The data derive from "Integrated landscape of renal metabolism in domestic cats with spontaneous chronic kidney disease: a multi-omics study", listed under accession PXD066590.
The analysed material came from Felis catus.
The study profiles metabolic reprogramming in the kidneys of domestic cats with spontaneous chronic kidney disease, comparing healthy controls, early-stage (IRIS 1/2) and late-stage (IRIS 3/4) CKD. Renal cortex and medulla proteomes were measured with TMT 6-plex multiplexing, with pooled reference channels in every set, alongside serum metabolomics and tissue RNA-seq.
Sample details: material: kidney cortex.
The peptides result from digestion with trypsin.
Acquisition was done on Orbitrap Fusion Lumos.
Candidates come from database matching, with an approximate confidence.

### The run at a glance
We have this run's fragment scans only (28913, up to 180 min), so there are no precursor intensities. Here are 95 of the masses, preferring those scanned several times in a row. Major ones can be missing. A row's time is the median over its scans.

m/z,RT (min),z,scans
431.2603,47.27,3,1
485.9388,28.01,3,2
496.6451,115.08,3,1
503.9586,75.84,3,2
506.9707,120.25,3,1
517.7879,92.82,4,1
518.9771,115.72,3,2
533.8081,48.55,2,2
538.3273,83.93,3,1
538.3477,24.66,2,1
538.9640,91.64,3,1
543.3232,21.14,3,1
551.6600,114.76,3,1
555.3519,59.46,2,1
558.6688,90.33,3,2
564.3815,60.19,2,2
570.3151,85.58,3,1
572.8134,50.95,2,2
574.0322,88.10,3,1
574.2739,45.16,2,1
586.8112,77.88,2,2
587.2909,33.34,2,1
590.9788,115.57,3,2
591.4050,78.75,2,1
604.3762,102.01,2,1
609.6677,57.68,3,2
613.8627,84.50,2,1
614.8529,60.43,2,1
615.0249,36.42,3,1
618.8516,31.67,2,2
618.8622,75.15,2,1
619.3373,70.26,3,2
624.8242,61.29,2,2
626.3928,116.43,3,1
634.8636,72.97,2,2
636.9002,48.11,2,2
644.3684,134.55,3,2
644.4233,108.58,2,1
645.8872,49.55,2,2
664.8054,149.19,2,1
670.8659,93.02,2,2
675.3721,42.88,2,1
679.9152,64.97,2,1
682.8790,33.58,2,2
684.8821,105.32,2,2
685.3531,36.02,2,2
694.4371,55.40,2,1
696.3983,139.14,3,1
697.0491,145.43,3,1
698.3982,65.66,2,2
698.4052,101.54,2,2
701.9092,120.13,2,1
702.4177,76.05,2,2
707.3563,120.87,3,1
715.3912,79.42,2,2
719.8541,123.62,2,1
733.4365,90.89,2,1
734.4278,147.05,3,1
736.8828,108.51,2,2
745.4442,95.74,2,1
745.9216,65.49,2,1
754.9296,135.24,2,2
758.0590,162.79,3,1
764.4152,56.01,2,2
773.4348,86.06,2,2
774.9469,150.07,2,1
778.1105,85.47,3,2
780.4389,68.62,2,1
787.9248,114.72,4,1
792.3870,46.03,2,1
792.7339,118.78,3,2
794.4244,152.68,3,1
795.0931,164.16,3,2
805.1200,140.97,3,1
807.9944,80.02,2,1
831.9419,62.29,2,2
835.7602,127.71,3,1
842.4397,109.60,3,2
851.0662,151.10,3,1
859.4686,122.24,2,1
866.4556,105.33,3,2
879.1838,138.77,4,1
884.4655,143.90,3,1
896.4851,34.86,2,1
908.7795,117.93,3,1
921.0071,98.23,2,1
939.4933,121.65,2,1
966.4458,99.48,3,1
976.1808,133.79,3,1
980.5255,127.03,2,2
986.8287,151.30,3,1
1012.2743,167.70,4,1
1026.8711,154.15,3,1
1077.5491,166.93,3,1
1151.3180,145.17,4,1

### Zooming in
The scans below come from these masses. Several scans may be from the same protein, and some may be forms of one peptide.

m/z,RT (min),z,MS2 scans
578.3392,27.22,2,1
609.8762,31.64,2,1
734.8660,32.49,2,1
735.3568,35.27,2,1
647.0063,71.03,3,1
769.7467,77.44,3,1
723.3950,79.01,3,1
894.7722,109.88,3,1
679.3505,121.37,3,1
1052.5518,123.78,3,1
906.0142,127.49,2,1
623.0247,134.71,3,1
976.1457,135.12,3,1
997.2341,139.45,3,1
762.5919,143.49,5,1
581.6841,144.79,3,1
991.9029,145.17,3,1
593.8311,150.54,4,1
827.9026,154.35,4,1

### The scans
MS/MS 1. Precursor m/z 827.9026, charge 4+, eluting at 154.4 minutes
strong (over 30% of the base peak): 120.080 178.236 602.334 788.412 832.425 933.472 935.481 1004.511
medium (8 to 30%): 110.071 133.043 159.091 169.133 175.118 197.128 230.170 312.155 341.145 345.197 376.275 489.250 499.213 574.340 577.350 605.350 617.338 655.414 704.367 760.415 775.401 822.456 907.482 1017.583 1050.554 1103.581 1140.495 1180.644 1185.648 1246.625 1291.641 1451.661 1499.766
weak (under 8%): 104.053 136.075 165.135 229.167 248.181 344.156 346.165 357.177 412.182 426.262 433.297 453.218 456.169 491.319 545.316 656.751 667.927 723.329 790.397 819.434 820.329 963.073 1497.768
Plausible peptides:
1. [TMT6plex]-DSGLWFPVDPGADASLC[Carbamidomethyl]GMVATGASGTNAVR: 0.99
Interpreted peaks: 104.05 (imm M); 120.08 (imm F); 133.04 (imm C(cam)); 159.09 (imm W); 169.13 (int(PV-CO)); 175.12 (y1); 197.13 (int(PV)); 230.17 (whole tag); 312.16 (int(PVD)); 341.15 (int(DPGA)); 344.16 (int(GTNA)); 345.20 (b1); 412.18 (int(PGADA)); 489.25 (b3); 499.21 (int(PGADAS)); 574.34 (a4); 602.33 (b4); 617.34 (y6); 704.37 (y7); 760.42 (a5); 775.40 (y8); 788.41 (b5); 832.43 (y9); 907.48 (a6); 933.47 (y10); 935.48 (b6); 1004.51 (y11); 1103.58 (y12); 1246.63 (b9); 1291.64 (y14); 1451.66 (y15)

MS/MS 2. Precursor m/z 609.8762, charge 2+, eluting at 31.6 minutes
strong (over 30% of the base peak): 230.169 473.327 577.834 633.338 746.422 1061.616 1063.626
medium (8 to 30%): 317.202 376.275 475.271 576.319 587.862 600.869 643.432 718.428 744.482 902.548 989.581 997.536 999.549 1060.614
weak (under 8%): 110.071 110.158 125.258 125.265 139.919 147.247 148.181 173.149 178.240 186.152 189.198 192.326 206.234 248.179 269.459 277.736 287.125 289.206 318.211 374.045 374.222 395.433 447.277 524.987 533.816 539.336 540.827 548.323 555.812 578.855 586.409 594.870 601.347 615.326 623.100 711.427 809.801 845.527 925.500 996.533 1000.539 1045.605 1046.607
Plausible peptides:
1. [TMT6plex]-SGTTGLPK[TMT6plex]: 0.98
Interpreted peaks: 230.17 (whole tag); 289.21 (a1); 317.20 (b1); 374.22 (b2); 376.28 (y1); 447.28 (a3); 473.33 (y2); 475.27 (b3); 548.32 (a4); 576.32 (b4); 586.41 (y3); 600.87 (p-H2O++); 615.33 (b5-H2O); 633.34 (b5); 643.43 (y4); 718.43 (a6); 744.48 (y5); 746.42 (b6); 845.53 (y6); 902.55 (y7)

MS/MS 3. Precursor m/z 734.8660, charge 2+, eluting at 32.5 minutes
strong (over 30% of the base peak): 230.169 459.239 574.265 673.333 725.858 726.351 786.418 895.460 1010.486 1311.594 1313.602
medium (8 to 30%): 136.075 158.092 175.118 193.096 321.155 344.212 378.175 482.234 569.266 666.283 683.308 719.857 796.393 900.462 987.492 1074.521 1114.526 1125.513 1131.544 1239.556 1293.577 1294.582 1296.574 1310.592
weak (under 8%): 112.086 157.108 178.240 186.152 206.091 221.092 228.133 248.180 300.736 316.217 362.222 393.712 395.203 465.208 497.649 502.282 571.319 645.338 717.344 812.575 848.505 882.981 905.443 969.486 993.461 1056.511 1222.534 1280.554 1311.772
Plausible peptides:
1. [TMT6plex]-NDDVINSSGYR: 0.99
Interpreted peaks: 112.09 (imm R-NH3); 136.08 (imm Y); 157.11 (y1-H2O); 158.09 (y1-NH3); 175.12 (y1); 193.10 (int(GY-CO)); 221.09 (int(GY)); 228.13 (int(IN)); 230.17 (whole tag); 316.22 (a1); 321.16 (y2-NH3); 344.21 (b1); 378.18 (y3-NH3); 395.20 (y3); 459.24 (b2); 465.21 (y4-NH3); 482.23 (y4); 569.27 (y5); 574.27 (b3); 645.34 (a4); 666.28 (y6-NH3); 673.33 (b4); 683.31 (y6); 725.86 (p-H2O++); 726.35 (p-NH3++); 786.42 (b5); 796.39 (y7); 895.46 (y8); 900.46 (b6); 969.49 (b7-H2O); 987.49 (b7); 993.46 (y9-NH3); 1010.49 (y9); 1056.51 (b8-H2O); 1074.52 (b8); 1114.53 (b9-NH3); 1125.51 (y10); 1131.54 (b9)

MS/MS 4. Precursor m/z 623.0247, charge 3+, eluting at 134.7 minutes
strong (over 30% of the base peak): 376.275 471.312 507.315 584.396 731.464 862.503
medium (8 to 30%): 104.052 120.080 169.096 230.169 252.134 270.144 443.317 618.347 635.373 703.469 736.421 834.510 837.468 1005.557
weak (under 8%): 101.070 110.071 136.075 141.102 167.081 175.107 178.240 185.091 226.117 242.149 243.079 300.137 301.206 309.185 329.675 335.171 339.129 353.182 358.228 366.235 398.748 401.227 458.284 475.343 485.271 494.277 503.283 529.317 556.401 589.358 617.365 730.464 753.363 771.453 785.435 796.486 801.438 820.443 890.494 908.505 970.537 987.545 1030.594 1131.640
Plausible peptides:
1. [TMT6plex]-AGIIFMPATTQMK[TMT6plex]: 0.99
Interpreted peaks: 101.07 (imm Q); 104.05 (imm M); 120.08 (imm F); 141.10 (int(PA-CO)); 169.10 (int(PA)); 230.17 (whole tag); 252.13 (int(PAT-H2O)); 270.14 (int(PAT)); 300.14 (int(MPA)); 301.21 (b1); 358.23 (b2); 376.28 (y1); 443.32 (a3); 471.31 (b3); 494.28 (y7-H2O++); 503.28 (y7++); 507.32 (y2); 556.40 (a4); 584.40 (b4); 617.37 (y3-H2O); 618.35 (y3-NH3); 635.37 (y3); 703.47 (a5); 731.46 (b5); 736.42 (y4); 820.44 (y5-NH3); 834.51 (a6); 837.47 (y5); 862.50 (b6); 890.49 (y6-H2O); 908.51 (y6); 987.55 (y7-H2O); 1005.56 (y7); 1030.59 (b8); 1131.64 (b9)

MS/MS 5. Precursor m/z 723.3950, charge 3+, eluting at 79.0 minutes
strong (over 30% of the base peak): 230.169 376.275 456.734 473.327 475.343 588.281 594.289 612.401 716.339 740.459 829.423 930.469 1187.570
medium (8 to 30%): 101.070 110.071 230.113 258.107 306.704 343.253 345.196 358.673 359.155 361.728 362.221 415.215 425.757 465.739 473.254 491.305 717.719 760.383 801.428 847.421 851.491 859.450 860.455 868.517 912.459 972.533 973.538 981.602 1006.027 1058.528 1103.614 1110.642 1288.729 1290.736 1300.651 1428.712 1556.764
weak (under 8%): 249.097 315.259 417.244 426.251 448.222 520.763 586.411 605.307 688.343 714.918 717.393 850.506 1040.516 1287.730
Plausible peptides:
1. [TMT6plex]-DQDQLTQELQQHVK[TMT6plex]: 0.99
Interpreted peaks: 101.07 (imm Q); 110.07 (imm H); 230.11 (int(TQ)); 230.17 (whole tag); 258.11 (int(QE)); 306.70 (y3++); 345.20 (b1); 359.16 (int(TQE)); 362.22 (y4-NH3++); 376.28 (y1); 426.25 (y5-NH3++); 473.25 (b2); 475.34 (y2); 491.31 (y6++); 588.28 (b3); 612.40 (y3); 688.34 (a4); 716.34 (b4); 717.39 (p-H2O+++); 717.72 (p-NH3+++); 740.46 (y4); 801.43 (a5); 829.42 (b5); 847.42 (b12++); 851.49 (y5-NH3); 868.52 (y5); 912.46 (b6-H2O); 930.47 (b6); 981.60 (y6); 1040.52 (b7-H2O); 1058.53 (b7); 1110.64 (y7); 1187.57 (b8); 1300.65 (b9); 1428.71 (b10); 1556.76 (b11)
Further peaks fit a co-eluting peptide: [TMT6plex]-IC[Carbamidomethyl]QEVLPK[TMT6plex], 2+, precursor 722.93. Ions: 473.33 (y2); 586.41 (y3); 760.38 (b4); 859.45 (b5); 972.53 (b6)

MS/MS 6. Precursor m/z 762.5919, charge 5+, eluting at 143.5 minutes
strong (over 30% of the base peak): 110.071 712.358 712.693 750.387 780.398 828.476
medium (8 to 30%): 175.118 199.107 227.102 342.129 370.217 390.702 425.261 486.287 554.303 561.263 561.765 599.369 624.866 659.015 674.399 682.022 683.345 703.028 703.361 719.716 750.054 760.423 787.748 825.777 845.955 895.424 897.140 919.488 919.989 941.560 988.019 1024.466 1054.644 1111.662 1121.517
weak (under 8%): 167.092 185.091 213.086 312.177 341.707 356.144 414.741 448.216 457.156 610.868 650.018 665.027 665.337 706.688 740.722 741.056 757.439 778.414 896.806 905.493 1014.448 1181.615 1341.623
Plausible peptides:
1. [TMT6plex]-AQGLTGAILGHVGDGNFHC[Carbamidomethyl]LLLVDPEDPEELHR: 0.99
Interpreted peaks: 110.07 (imm H); 175.12 (y1); 185.09 (int(DP-CO)); 199.11 (int(PE-CO)); 213.09 (int(DP)); 227.10 (int(PE)); 312.18 (y2); 342.13 (int(DPE)); 356.14 (int(PEE)); 390.70 (y6++); 425.26 (y3); 448.22 (y7++); 457.16 (int(DPED)); 486.29 (b3); 554.30 (y4); 561.26 (y9++); 561.77 (y9++ iso1); 599.37 (b4); 624.87 (b11++); 659.02 (b18+++); 665.34 (y5-H2O); 674.40 (b12++); 683.35 (y5); 712.36 (b19+++); 712.69 (b19+++ iso1); 750.05 (b20+++); 750.39 (b20+++ iso1); 757.44 (b6); 760.42 (b14++); 780.40 (y6); 787.75 (b21+++); 828.48 (b7); 845.96 (b16++); 895.42 (y7); 896.81 (b24+++); 897.14 (b24+++ iso1); 919.49 (b17++); 919.99 (b17++ iso1); 941.56 (b8); 988.02 (b18++); 1024.47 (y8); 1054.64 (b9); 1111.66 (b10); 1121.52 (y9)

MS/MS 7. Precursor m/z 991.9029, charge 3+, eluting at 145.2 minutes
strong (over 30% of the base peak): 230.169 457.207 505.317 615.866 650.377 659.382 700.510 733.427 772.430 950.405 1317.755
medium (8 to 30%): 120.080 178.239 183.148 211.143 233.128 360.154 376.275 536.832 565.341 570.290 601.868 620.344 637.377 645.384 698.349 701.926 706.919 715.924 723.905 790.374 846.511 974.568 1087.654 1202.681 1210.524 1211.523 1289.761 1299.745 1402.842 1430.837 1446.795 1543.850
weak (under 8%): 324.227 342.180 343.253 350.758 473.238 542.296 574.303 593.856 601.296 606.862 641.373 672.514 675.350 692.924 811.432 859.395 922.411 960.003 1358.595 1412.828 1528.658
Plausible peptides:
1. [TMT6plex]-IK[TMT6plex]PGSMGTSIPPFDIQIIDEK[TMT6plex]: 0.99
Interpreted peaks: 120.08 (imm F); 183.15 (int(IP-CO)); 211.14 (int(IP)); 230.17 (whole tag); 342.18 (int(PPF)); 343.25 (b1); 350.76 (b2++); 360.15 (int(PFD)); 376.28 (y1); 457.21 (int(PPFD)); 473.24 (int(PFDI)); 505.32 (y2); 536.83 (b6++); 565.34 (b7++); 570.29 (int(PPFDI)); 601.30 (int(PFDIQ)); 606.86 (b8-H2O++); 615.87 (b8++); 620.34 (y3); 650.38 (b9-H2O++); 659.38 (b9++); 672.51 (a2); 698.35 (int(PPFDIQ)); 700.51 (b2); 706.92 (b10-H2O++); 715.92 (b10++); 723.91 (y10++); 733.43 (y4); 772.43 (y11++); 846.51 (y5); 974.57 (y6); 1087.65 (y7); 1202.68 (y8); 1289.76 (a9); 1299.75 (b9-H2O); 1317.76 (b9); 1402.84 (a10); 1412.83 (b10-H2O); 1430.84 (b10); 1446.80 (y10); 1543.85 (y11)

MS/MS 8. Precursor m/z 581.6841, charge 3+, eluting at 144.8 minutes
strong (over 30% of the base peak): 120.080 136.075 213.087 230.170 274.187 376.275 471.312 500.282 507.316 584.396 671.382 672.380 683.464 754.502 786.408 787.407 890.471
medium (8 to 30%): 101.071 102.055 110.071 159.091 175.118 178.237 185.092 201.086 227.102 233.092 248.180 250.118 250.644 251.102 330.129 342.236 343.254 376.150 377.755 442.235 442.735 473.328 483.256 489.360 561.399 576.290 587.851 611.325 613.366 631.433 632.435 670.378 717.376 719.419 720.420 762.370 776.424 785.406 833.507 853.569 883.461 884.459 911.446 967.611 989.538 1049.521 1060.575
Plausible peptides:
1. [TMT6plex]-IQLVAVNYIPEVR: 0.99
Interpreted peaks: 101.07 (imm Q); 102.06 (imm E); 136.08 (imm Y); 175.12 (y1); 230.17 (whole tag); 250.64 (y4++); 274.19 (y2); 343.25 (b1); 471.31 (b2); 483.26 (y4-NH3); 500.28 (y4); 584.40 (b3); 613.37 (y5); 683.46 (b4); 754.50 (b5); 776.42 (y6); 853.57 (b6); 890.47 (y7); 967.61 (b7); 989.54 (y8); 1060.58 (y9)

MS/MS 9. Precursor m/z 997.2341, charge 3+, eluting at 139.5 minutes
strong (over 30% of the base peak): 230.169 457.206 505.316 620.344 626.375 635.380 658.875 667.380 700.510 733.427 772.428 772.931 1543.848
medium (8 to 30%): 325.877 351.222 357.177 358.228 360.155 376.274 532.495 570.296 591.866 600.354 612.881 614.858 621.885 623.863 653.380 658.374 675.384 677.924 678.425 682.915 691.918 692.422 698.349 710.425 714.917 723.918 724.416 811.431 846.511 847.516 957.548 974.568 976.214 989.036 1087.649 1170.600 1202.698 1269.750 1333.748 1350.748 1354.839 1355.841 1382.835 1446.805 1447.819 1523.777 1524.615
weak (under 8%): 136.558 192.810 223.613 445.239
Relative to scan 7, the neutral mass is about 15.99 Da heavier. The peaks in common include scan 7's y3, y4, y5, y6, y7, y10, y11 and y11++. Moved by the same mass, divided by the ion's charge: that scan's b8++ to 623.86, b9 to 1333.75, b9++ to 667.38, b10++ to 723.92.
Plausible peptides:
1. [TMT6plex]-IK[TMT6plex]PGSM[Oxidation]GTSIPPFDIQIIDEK[TMT6plex]: 0.99
Interpreted peaks: 230.17 (whole tag); 357.18 (int(DIQ)); 360.16 (int(PFD)); 376.27 (y1); 457.21 (int(PPFD)); 505.32 (y2); 614.86 (b8-H2O++); 620.34 (y3); 623.86 (b8++); 658.37 (b9-H2O++); 658.88 (b9-H2O++ iso1); 667.38 (b9++); 675.38 (y9++); 698.35 (int(PPFDIQ)); 700.51 (b2); 714.92 (b10-H2O++); 723.92 (b10++); 724.42 (b10++ iso1); 733.43 (y4); 772.43 (y11++); 772.93 (y11++ iso1); 846.51 (y5); 957.55 (y6-NH3); 974.57 (y6); 1087.65 (y7); 1269.75 (b9-CH4SO); 1333.75 (b9); 1382.84 (b10-CH4SO); 1446.81 (y10); 1447.82 (y10 iso1); 1543.85 (y11)

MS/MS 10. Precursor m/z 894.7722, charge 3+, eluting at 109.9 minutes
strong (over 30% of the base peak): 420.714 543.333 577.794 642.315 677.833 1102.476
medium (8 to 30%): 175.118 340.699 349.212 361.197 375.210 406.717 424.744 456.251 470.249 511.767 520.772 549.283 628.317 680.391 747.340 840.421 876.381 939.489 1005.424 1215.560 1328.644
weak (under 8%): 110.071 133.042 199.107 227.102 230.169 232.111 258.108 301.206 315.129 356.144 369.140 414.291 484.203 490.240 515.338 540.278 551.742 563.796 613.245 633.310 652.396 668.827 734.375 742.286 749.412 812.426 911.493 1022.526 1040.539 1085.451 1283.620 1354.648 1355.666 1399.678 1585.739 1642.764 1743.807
Plausible peptides:
1. [TMT6plex]-ALEHC[Carbamidomethyl]VTGGEALLPEEQEEWR: 0.99
Interpreted peaks: 110.07 (imm H); 133.04 (imm C(cam)); 175.12 (y1); 199.11 (int(PE-CO)); 227.10 (int(PE)); 230.17 (whole tag); 258.11 (int(EQ)); 301.21 (b1); 315.13 (int(GGEA)); 340.70 (b4++); 356.14 (int(PEE)); 361.20 (y2); 414.29 (b2); 420.71 (b5++); 470.25 (b6++); 484.20 (int(PEEQ)); 490.24 (y3); 511.77 (b7-H2O++); 515.34 (a3); 520.77 (b7++); 540.28 (b8-H2O++); 543.33 (b3); 549.28 (b8++); 551.74 (y8++); 577.79 (b9++); 613.25 (int(PEEQE)); 633.31 (b10-H2O++); 642.32 (b10++); 652.40 (a4); 668.83 (b11-H2O++); 677.83 (b11++); 680.39 (b4); 734.38 (b12++); 742.29 (int(PEEQEE)); 747.34 (y5); 812.43 (a5); 840.42 (b5); 876.38 (y6); 911.49 (a6); 939.49 (b6); 1005.42 (y7); 1022.53 (b7-H2O); 1040.54 (b7); 1085.45 (y8-NH3); 1102.48 (y8); 1215.56 (y9); 1283.62 (b10); 1328.64 (y10); 1354.65 (b11); 1399.68 (y11); 1585.74 (y13); 1642.76 (y14); 1743.81 (y15)

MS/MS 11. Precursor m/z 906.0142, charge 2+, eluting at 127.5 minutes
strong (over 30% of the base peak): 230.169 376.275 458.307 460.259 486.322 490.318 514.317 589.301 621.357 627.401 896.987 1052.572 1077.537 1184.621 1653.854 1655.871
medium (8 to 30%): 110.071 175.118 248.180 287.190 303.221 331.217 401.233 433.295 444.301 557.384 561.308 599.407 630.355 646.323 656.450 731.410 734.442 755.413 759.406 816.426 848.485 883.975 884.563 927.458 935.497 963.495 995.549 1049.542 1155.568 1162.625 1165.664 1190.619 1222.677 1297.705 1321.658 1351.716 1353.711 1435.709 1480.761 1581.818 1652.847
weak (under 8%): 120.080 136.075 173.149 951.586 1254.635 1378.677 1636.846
Plausible peptides:
1. [TMT6plex]-GNILPINTEGN[Deamidated]IGIR: 0.99
Interpreted peaks: 175.12 (y1); 230.17 (whole tag); 287.19 (b1); 401.23 (b2); 458.31 (y4); 486.32 (a3); 514.32 (b3); 599.41 (a4); 627.40 (b4); 630.36 (y6); 951.59 (b7); 1184.62 (y11); 1297.71 (y12); 1353.71 (b11)

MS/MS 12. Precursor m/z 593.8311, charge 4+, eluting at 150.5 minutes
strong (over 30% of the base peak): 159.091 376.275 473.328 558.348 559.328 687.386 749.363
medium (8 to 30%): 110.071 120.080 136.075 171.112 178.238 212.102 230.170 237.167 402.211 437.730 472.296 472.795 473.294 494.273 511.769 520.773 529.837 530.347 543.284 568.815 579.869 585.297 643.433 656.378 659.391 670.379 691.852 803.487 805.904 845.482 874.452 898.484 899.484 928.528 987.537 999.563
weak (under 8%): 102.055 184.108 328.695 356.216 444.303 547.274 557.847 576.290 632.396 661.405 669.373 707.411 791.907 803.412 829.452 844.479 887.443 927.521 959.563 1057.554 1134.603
Plausible peptides:
1. [TMT6plex]-TLDPM[Oxidation]AIFFTSGTTGLPK[TMT6plex] selected as M+1: 0.99
Interpreted peaks: 120.08 (imm F); 230.17 (whole tag); 237.17 (y2++); 376.28 (y1); 444.30 (b2); 473.33 (y2); 559.33 (b3); 643.43 (y4); 656.38 (b4); 803.41 (b5); 874.45 (b6); 898.48 (y15-NH3++); 987.54 (b7); 1134.60 (b8)

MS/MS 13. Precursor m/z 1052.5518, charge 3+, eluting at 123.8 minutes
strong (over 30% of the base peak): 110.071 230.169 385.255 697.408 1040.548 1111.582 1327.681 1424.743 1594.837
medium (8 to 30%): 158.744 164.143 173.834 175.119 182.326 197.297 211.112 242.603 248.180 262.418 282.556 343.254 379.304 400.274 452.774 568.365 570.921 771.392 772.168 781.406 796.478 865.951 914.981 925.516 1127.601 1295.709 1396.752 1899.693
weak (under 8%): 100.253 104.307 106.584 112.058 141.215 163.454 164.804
Plausible peptides:
1. [TMT6plex]-IGPAEVEN[Deamidated]ALAEHPAVAESAVVSSPDPIR: 0.99
Interpreted peaks: 110.07 (imm H); 175.12 (y1); 230.17 (whole tag); 343.25 (b1); 385.26 (y3); 400.27 (b2); 568.37 (b4); 697.41 (b5); 771.39 (y7); 781.41 (b13++); 796.48 (b6); 914.98 (b16++); 925.52 (b7); 1040.55 (b8); 1111.58 (b9); 1127.60 (y11); 1295.71 (b11); 1327.68 (y13); 1396.75 (a12); 1424.74 (b12); 1594.84 (y16)

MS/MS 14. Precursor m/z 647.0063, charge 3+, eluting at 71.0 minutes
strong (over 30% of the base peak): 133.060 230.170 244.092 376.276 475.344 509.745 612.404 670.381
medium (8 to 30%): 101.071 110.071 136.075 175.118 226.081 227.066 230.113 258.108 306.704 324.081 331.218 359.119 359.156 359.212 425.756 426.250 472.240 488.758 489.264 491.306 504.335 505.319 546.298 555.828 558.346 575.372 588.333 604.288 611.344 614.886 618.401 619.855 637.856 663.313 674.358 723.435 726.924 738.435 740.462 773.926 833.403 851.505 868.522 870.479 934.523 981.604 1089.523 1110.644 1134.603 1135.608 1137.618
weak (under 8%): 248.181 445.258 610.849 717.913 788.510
Relative to scan 5, the neutral mass is about 229.17 Da lighter. Recurring here: that scan's y2, y3, y3++, y4, y5, y6, y6++ and y7. Moved by the same mass: that scan's b2 to 244.09, b3 to 359.12.
Plausible peptides:
1. DQDQLTQELQQHVK[TMT6plex]: 0.99
Interpreted peaks: 101.07 (imm Q); 110.07 (imm H); 226.08 (b2-H2O); 227.07 (b2-NH3); 230.11 (int(TQ)); 230.17 (whole tag); 244.09 (b2); 258.11 (int(QE)); 306.70 (y3++); 359.12 (b3); 359.16 (int(TQE)); 376.28 (y1); 426.25 (y5-NH3++); 472.24 (int(LTQE)); 475.34 (y2); 491.31 (y6++); 555.83 (y7++); 610.85 (y8-H2O++); 611.34 (y8-NH3++); 612.40 (y3); 619.86 (y8++); 670.38 (y9++); 717.91 (y10-H2O++); 723.44 (y4-NH3); 726.92 (y10++); 740.46 (y4); 868.52 (y5); 981.60 (y6); 1110.64 (y7)

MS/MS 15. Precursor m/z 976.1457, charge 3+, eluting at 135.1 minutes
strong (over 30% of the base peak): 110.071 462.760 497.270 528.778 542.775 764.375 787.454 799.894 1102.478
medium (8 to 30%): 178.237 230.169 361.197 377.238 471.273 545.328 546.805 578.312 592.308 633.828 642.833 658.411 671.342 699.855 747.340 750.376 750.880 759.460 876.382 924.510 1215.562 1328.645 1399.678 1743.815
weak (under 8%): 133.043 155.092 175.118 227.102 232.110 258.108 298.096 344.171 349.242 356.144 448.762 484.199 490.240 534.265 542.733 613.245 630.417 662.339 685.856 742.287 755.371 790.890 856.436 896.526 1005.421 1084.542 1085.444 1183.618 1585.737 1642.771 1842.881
Against scan 10, the neutral mass is about 244.12 Da heavier. Shared peaks include scan 10's y7, y8, y9, y10, y11, y13, y14 and y15. Moved by the same mass, divided by the ion's charge: that scan's b1 to 545.33 (b3 here), b2 to 658.41 (b4 here), b3 to 787.45 (b5 here), b4 to 924.51 (b6 here), b4++ to 462.76 (b6++ here).
Plausible peptides:
1. [TMT6plex]-FPALEHC[Carbamidomethyl]VTGGEALLPEEQEEWR: 0.99
Interpreted peaks: 110.07 (imm H); 133.04 (imm C(cam)); 175.12 (y1); 227.10 (int(PE)); 230.17 (whole tag); 258.11 (int(EQ)); 298.10 (int(HC[Carbamidomethyl])); 344.17 (y2-NH3); 349.24 (a1); 356.14 (int(PEE)); 361.20 (y2); 377.24 (b1); 462.76 (b6++); 484.20 (int(PEEQ)); 490.24 (y3); 542.73 (y8-H2O++); 542.78 (b7++); 545.33 (b3); 592.31 (b8++); 613.25 (int(PEEQE)); 630.42 (a4); 633.83 (b9-H2O++); 642.83 (b9++); 658.41 (b4); 662.34 (b10-H2O++); 671.34 (b10++); 699.86 (b11++); 742.29 (int(PEEQEE)); 747.34 (y5); 755.37 (b12-H2O++); 759.46 (a5); 764.38 (b12++); 787.45 (b5); 790.89 (b13-H2O++); 799.89 (b13++); 856.44 (b14++); 876.38 (y6); 924.51 (b6); 1005.42 (y7); 1084.54 (b7); 1085.44 (y8-NH3); 1102.48 (y8); 1183.62 (b8); 1215.56 (y9); 1328.65 (y10); 1399.68 (y11); 1585.74 (y13); 1642.77 (y14); 1743.82 (y15); 1842.88 (y16)

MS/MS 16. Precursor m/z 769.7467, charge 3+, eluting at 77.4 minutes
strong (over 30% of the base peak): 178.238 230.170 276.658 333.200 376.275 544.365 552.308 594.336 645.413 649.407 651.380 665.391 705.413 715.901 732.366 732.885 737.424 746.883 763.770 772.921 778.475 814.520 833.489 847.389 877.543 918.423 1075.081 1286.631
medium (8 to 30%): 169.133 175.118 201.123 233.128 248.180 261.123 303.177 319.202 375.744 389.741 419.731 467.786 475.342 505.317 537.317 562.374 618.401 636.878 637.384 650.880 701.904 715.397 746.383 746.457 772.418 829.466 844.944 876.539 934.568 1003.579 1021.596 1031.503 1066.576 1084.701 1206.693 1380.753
Plausible peptides:
1. [TMT6plex]-HANLLVGSPSALADQATEQR: 0.99
Interpreted peaks: 175.12 (y1); 230.17 (whole tag); 276.66 (b3++); 303.18 (y2); 333.20 (b4++); 389.74 (b5++); 467.79 (b7++); 552.31 (b3); 594.34 (b10-H2O++); 665.39 (b4); 732.37 (y6); 778.48 (b5); 847.39 (y7); 877.54 (b6); 918.42 (y8); 934.57 (b7); 1003.58 (b8-H2O); 1021.60 (b8); 1031.50 (y9); 1286.63 (y12)

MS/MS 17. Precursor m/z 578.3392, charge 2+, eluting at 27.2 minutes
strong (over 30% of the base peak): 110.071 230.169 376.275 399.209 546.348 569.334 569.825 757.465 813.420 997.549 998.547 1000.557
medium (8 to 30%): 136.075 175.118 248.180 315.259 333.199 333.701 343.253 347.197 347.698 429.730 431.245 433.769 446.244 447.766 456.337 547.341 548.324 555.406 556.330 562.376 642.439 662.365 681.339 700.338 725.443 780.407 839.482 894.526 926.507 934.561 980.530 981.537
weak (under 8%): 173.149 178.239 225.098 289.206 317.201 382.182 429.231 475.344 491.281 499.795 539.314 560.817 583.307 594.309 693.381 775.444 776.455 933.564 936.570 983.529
Plausible peptides:
1. [TMT6plex]-LLVSDHSR: 0.99
Interpreted peaks: 110.07 (imm H); 175.12 (y1); 230.17 (whole tag); 315.26 (a1); 343.25 (b1); 382.18 (y3-NH3); 399.21 (y3); 447.77 (b6++); 456.34 (b2); 491.28 (b7++); 555.41 (b3); 569.33 (p-H2O++); 569.83 (p-NH3++); 642.44 (b4); 700.34 (y6); 757.47 (b5); 813.42 (y7); 894.53 (b6)

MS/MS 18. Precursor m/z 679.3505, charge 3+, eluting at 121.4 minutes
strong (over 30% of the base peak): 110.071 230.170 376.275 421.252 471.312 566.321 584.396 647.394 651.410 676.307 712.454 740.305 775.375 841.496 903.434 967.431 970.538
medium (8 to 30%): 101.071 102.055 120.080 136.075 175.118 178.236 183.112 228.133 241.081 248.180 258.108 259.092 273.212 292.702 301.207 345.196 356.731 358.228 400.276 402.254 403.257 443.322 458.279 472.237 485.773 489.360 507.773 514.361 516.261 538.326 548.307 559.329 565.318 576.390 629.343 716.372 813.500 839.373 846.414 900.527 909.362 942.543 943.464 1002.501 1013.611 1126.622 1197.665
Plausible peptides:
1. [TMT6plex]-QLLQEEVGAVGMETM[Oxidation]R: 0.55
2. [TMT6plex]-QLLQEEVGAVGM[Oxidation]ETMR: 0.45
These differ only in where the modification sits.
Interpreted peaks (best match): 101.07 (imm Q); 102.06 (imm E); 175.12 (y1); 228.13 (int(VGA)); 230.17 (whole tag); 358.23 (b1); 443.32 (a2); 471.31 (b2); 584.40 (b3); 676.31 (y6-CH4SO); 712.45 (b4); 740.31 (y6); 775.38 (y7-CH4SO); 813.50 (a5); 839.37 (y7); 841.50 (b5); 846.41 (y8-CH4SO); 903.43 (y9-CH4SO); 942.54 (a6); 967.43 (y9); 970.54 (b6); 1002.50 (y10-CH4SO); 1126.62 (b8); 1197.67 (b9)

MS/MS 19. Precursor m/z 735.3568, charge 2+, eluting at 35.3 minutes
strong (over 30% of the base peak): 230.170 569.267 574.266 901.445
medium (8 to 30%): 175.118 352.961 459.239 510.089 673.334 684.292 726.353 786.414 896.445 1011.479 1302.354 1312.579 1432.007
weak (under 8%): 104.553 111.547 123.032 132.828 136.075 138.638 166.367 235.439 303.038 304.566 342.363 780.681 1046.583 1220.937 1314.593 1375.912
Relative to scan 3, the neutral mass is about 0.98 Da heavier. The peaks in common include that scan's b2, b3, b4, b5, y1 and y5. Moved by the same mass: that scan's b6 to 901.45, y6 to 684.29, y8 to 896.45, y9 to 1011.48.
Plausible peptides:
1. [TMT6plex]-NDDVIN[Deamidated]SSGYR: 0.99
Interpreted peaks: 136.08 (imm Y); 175.12 (y1); 230.17 (whole tag); 459.24 (b2); 569.27 (y5); 574.27 (b3); 673.33 (b4); 684.29 (y6); 726.35 (p-H2O++); 786.41 (b5); 896.45 (y8); 901.45 (b6); 1011.48 (y9)

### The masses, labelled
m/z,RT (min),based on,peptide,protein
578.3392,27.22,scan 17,[TMT6plex]-LLVSDHSR,ACSM1
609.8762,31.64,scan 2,[TMT6plex]-SGTTGLPK[TMT6plex],ACSM1
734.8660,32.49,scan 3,[TMT6plex]-NDDVINSSGYR,ACSM1
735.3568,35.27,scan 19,[TMT6plex]-NDDVIN[Deamidated]SSGYR,ACSM1
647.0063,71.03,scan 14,DQDQLTQELQQHVK[TMT6plex],ACSM1
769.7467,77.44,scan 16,[TMT6plex]-HANLLVGSPSALADQATEQR,Aspartate dehydrogenase domain-containing protein (A0ABI8AL06)
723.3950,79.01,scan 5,[TMT6plex]-DQDQLTQELQQHVK[TMT6plex],ACSM1
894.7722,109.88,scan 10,[TMT6plex]-ALEHC[Carbamidomethyl]VTGGEALLPEEQEEWR,ACSM1
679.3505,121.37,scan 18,[TMT6plex]-QLLQEEVGAVGMETM[Oxidation]R (site uncertain),LDHD
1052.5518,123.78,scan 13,[TMT6plex]-IGPAEVEN[Deamidated]ALAEHPAVAESAVVSSPDPIR,ACSM1
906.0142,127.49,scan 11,[TMT6plex]-GNILPINTEGN[Deamidated]IGIR,ACSM1
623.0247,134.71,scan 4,[TMT6plex]-AGIIFMPATTQMK[TMT6plex],ACSM1
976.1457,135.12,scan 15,[TMT6plex]-FPALEHC[Carbamidomethyl]VTGGEALLPEEQEEWR,ACSM1
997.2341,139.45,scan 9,[TMT6plex]-IK[TMT6plex]PGSM[Oxidation]GTSIPPFDIQIIDEK[TMT6plex],ACSM1
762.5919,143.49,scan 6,[TMT6plex]-AQGLTGAILGHVGDGNFHC[Carbamidomethyl]LLLVDPEDPEELHR,LDHD
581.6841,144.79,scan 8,[TMT6plex]-IQLVAVNYIPEVR,DCTN4
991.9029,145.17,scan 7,[TMT6plex]-IK[TMT6plex]PGSMGTSIPPFDIQIIDEK[TMT6plex],ACSM1
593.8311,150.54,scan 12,[TMT6plex]-TLDPM[Oxidation]AIFFTSGTTGLPK[TMT6plex] selected as M+1,ACSM1
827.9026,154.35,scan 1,[TMT6plex]-DSGLWFPVDPGADASLC[Carbamidomethyl]GMVATGASGTNAVR,LDHD

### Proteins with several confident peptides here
- Scans 1, 6 and 18: 3 peptides of D-lactate dehydrogenase (cytochrome) (LDHD, A0ABI7W2A6). These scans cover residues 150-180, 412-444 and 475-490 of its 508 residues.
- Scans 2, 3, 4, 5, 7, 9, 10, 11, 12, 13, 14, 15, 17 and 19: 11 peptides of medium-chain acyl-CoA ligase (ACSM1, A0ABI7Z394). These scans cover residues 134-146, 186-193, 217-234, 334-356, 384-419, 468-507 and 525-538 of its 577 residues.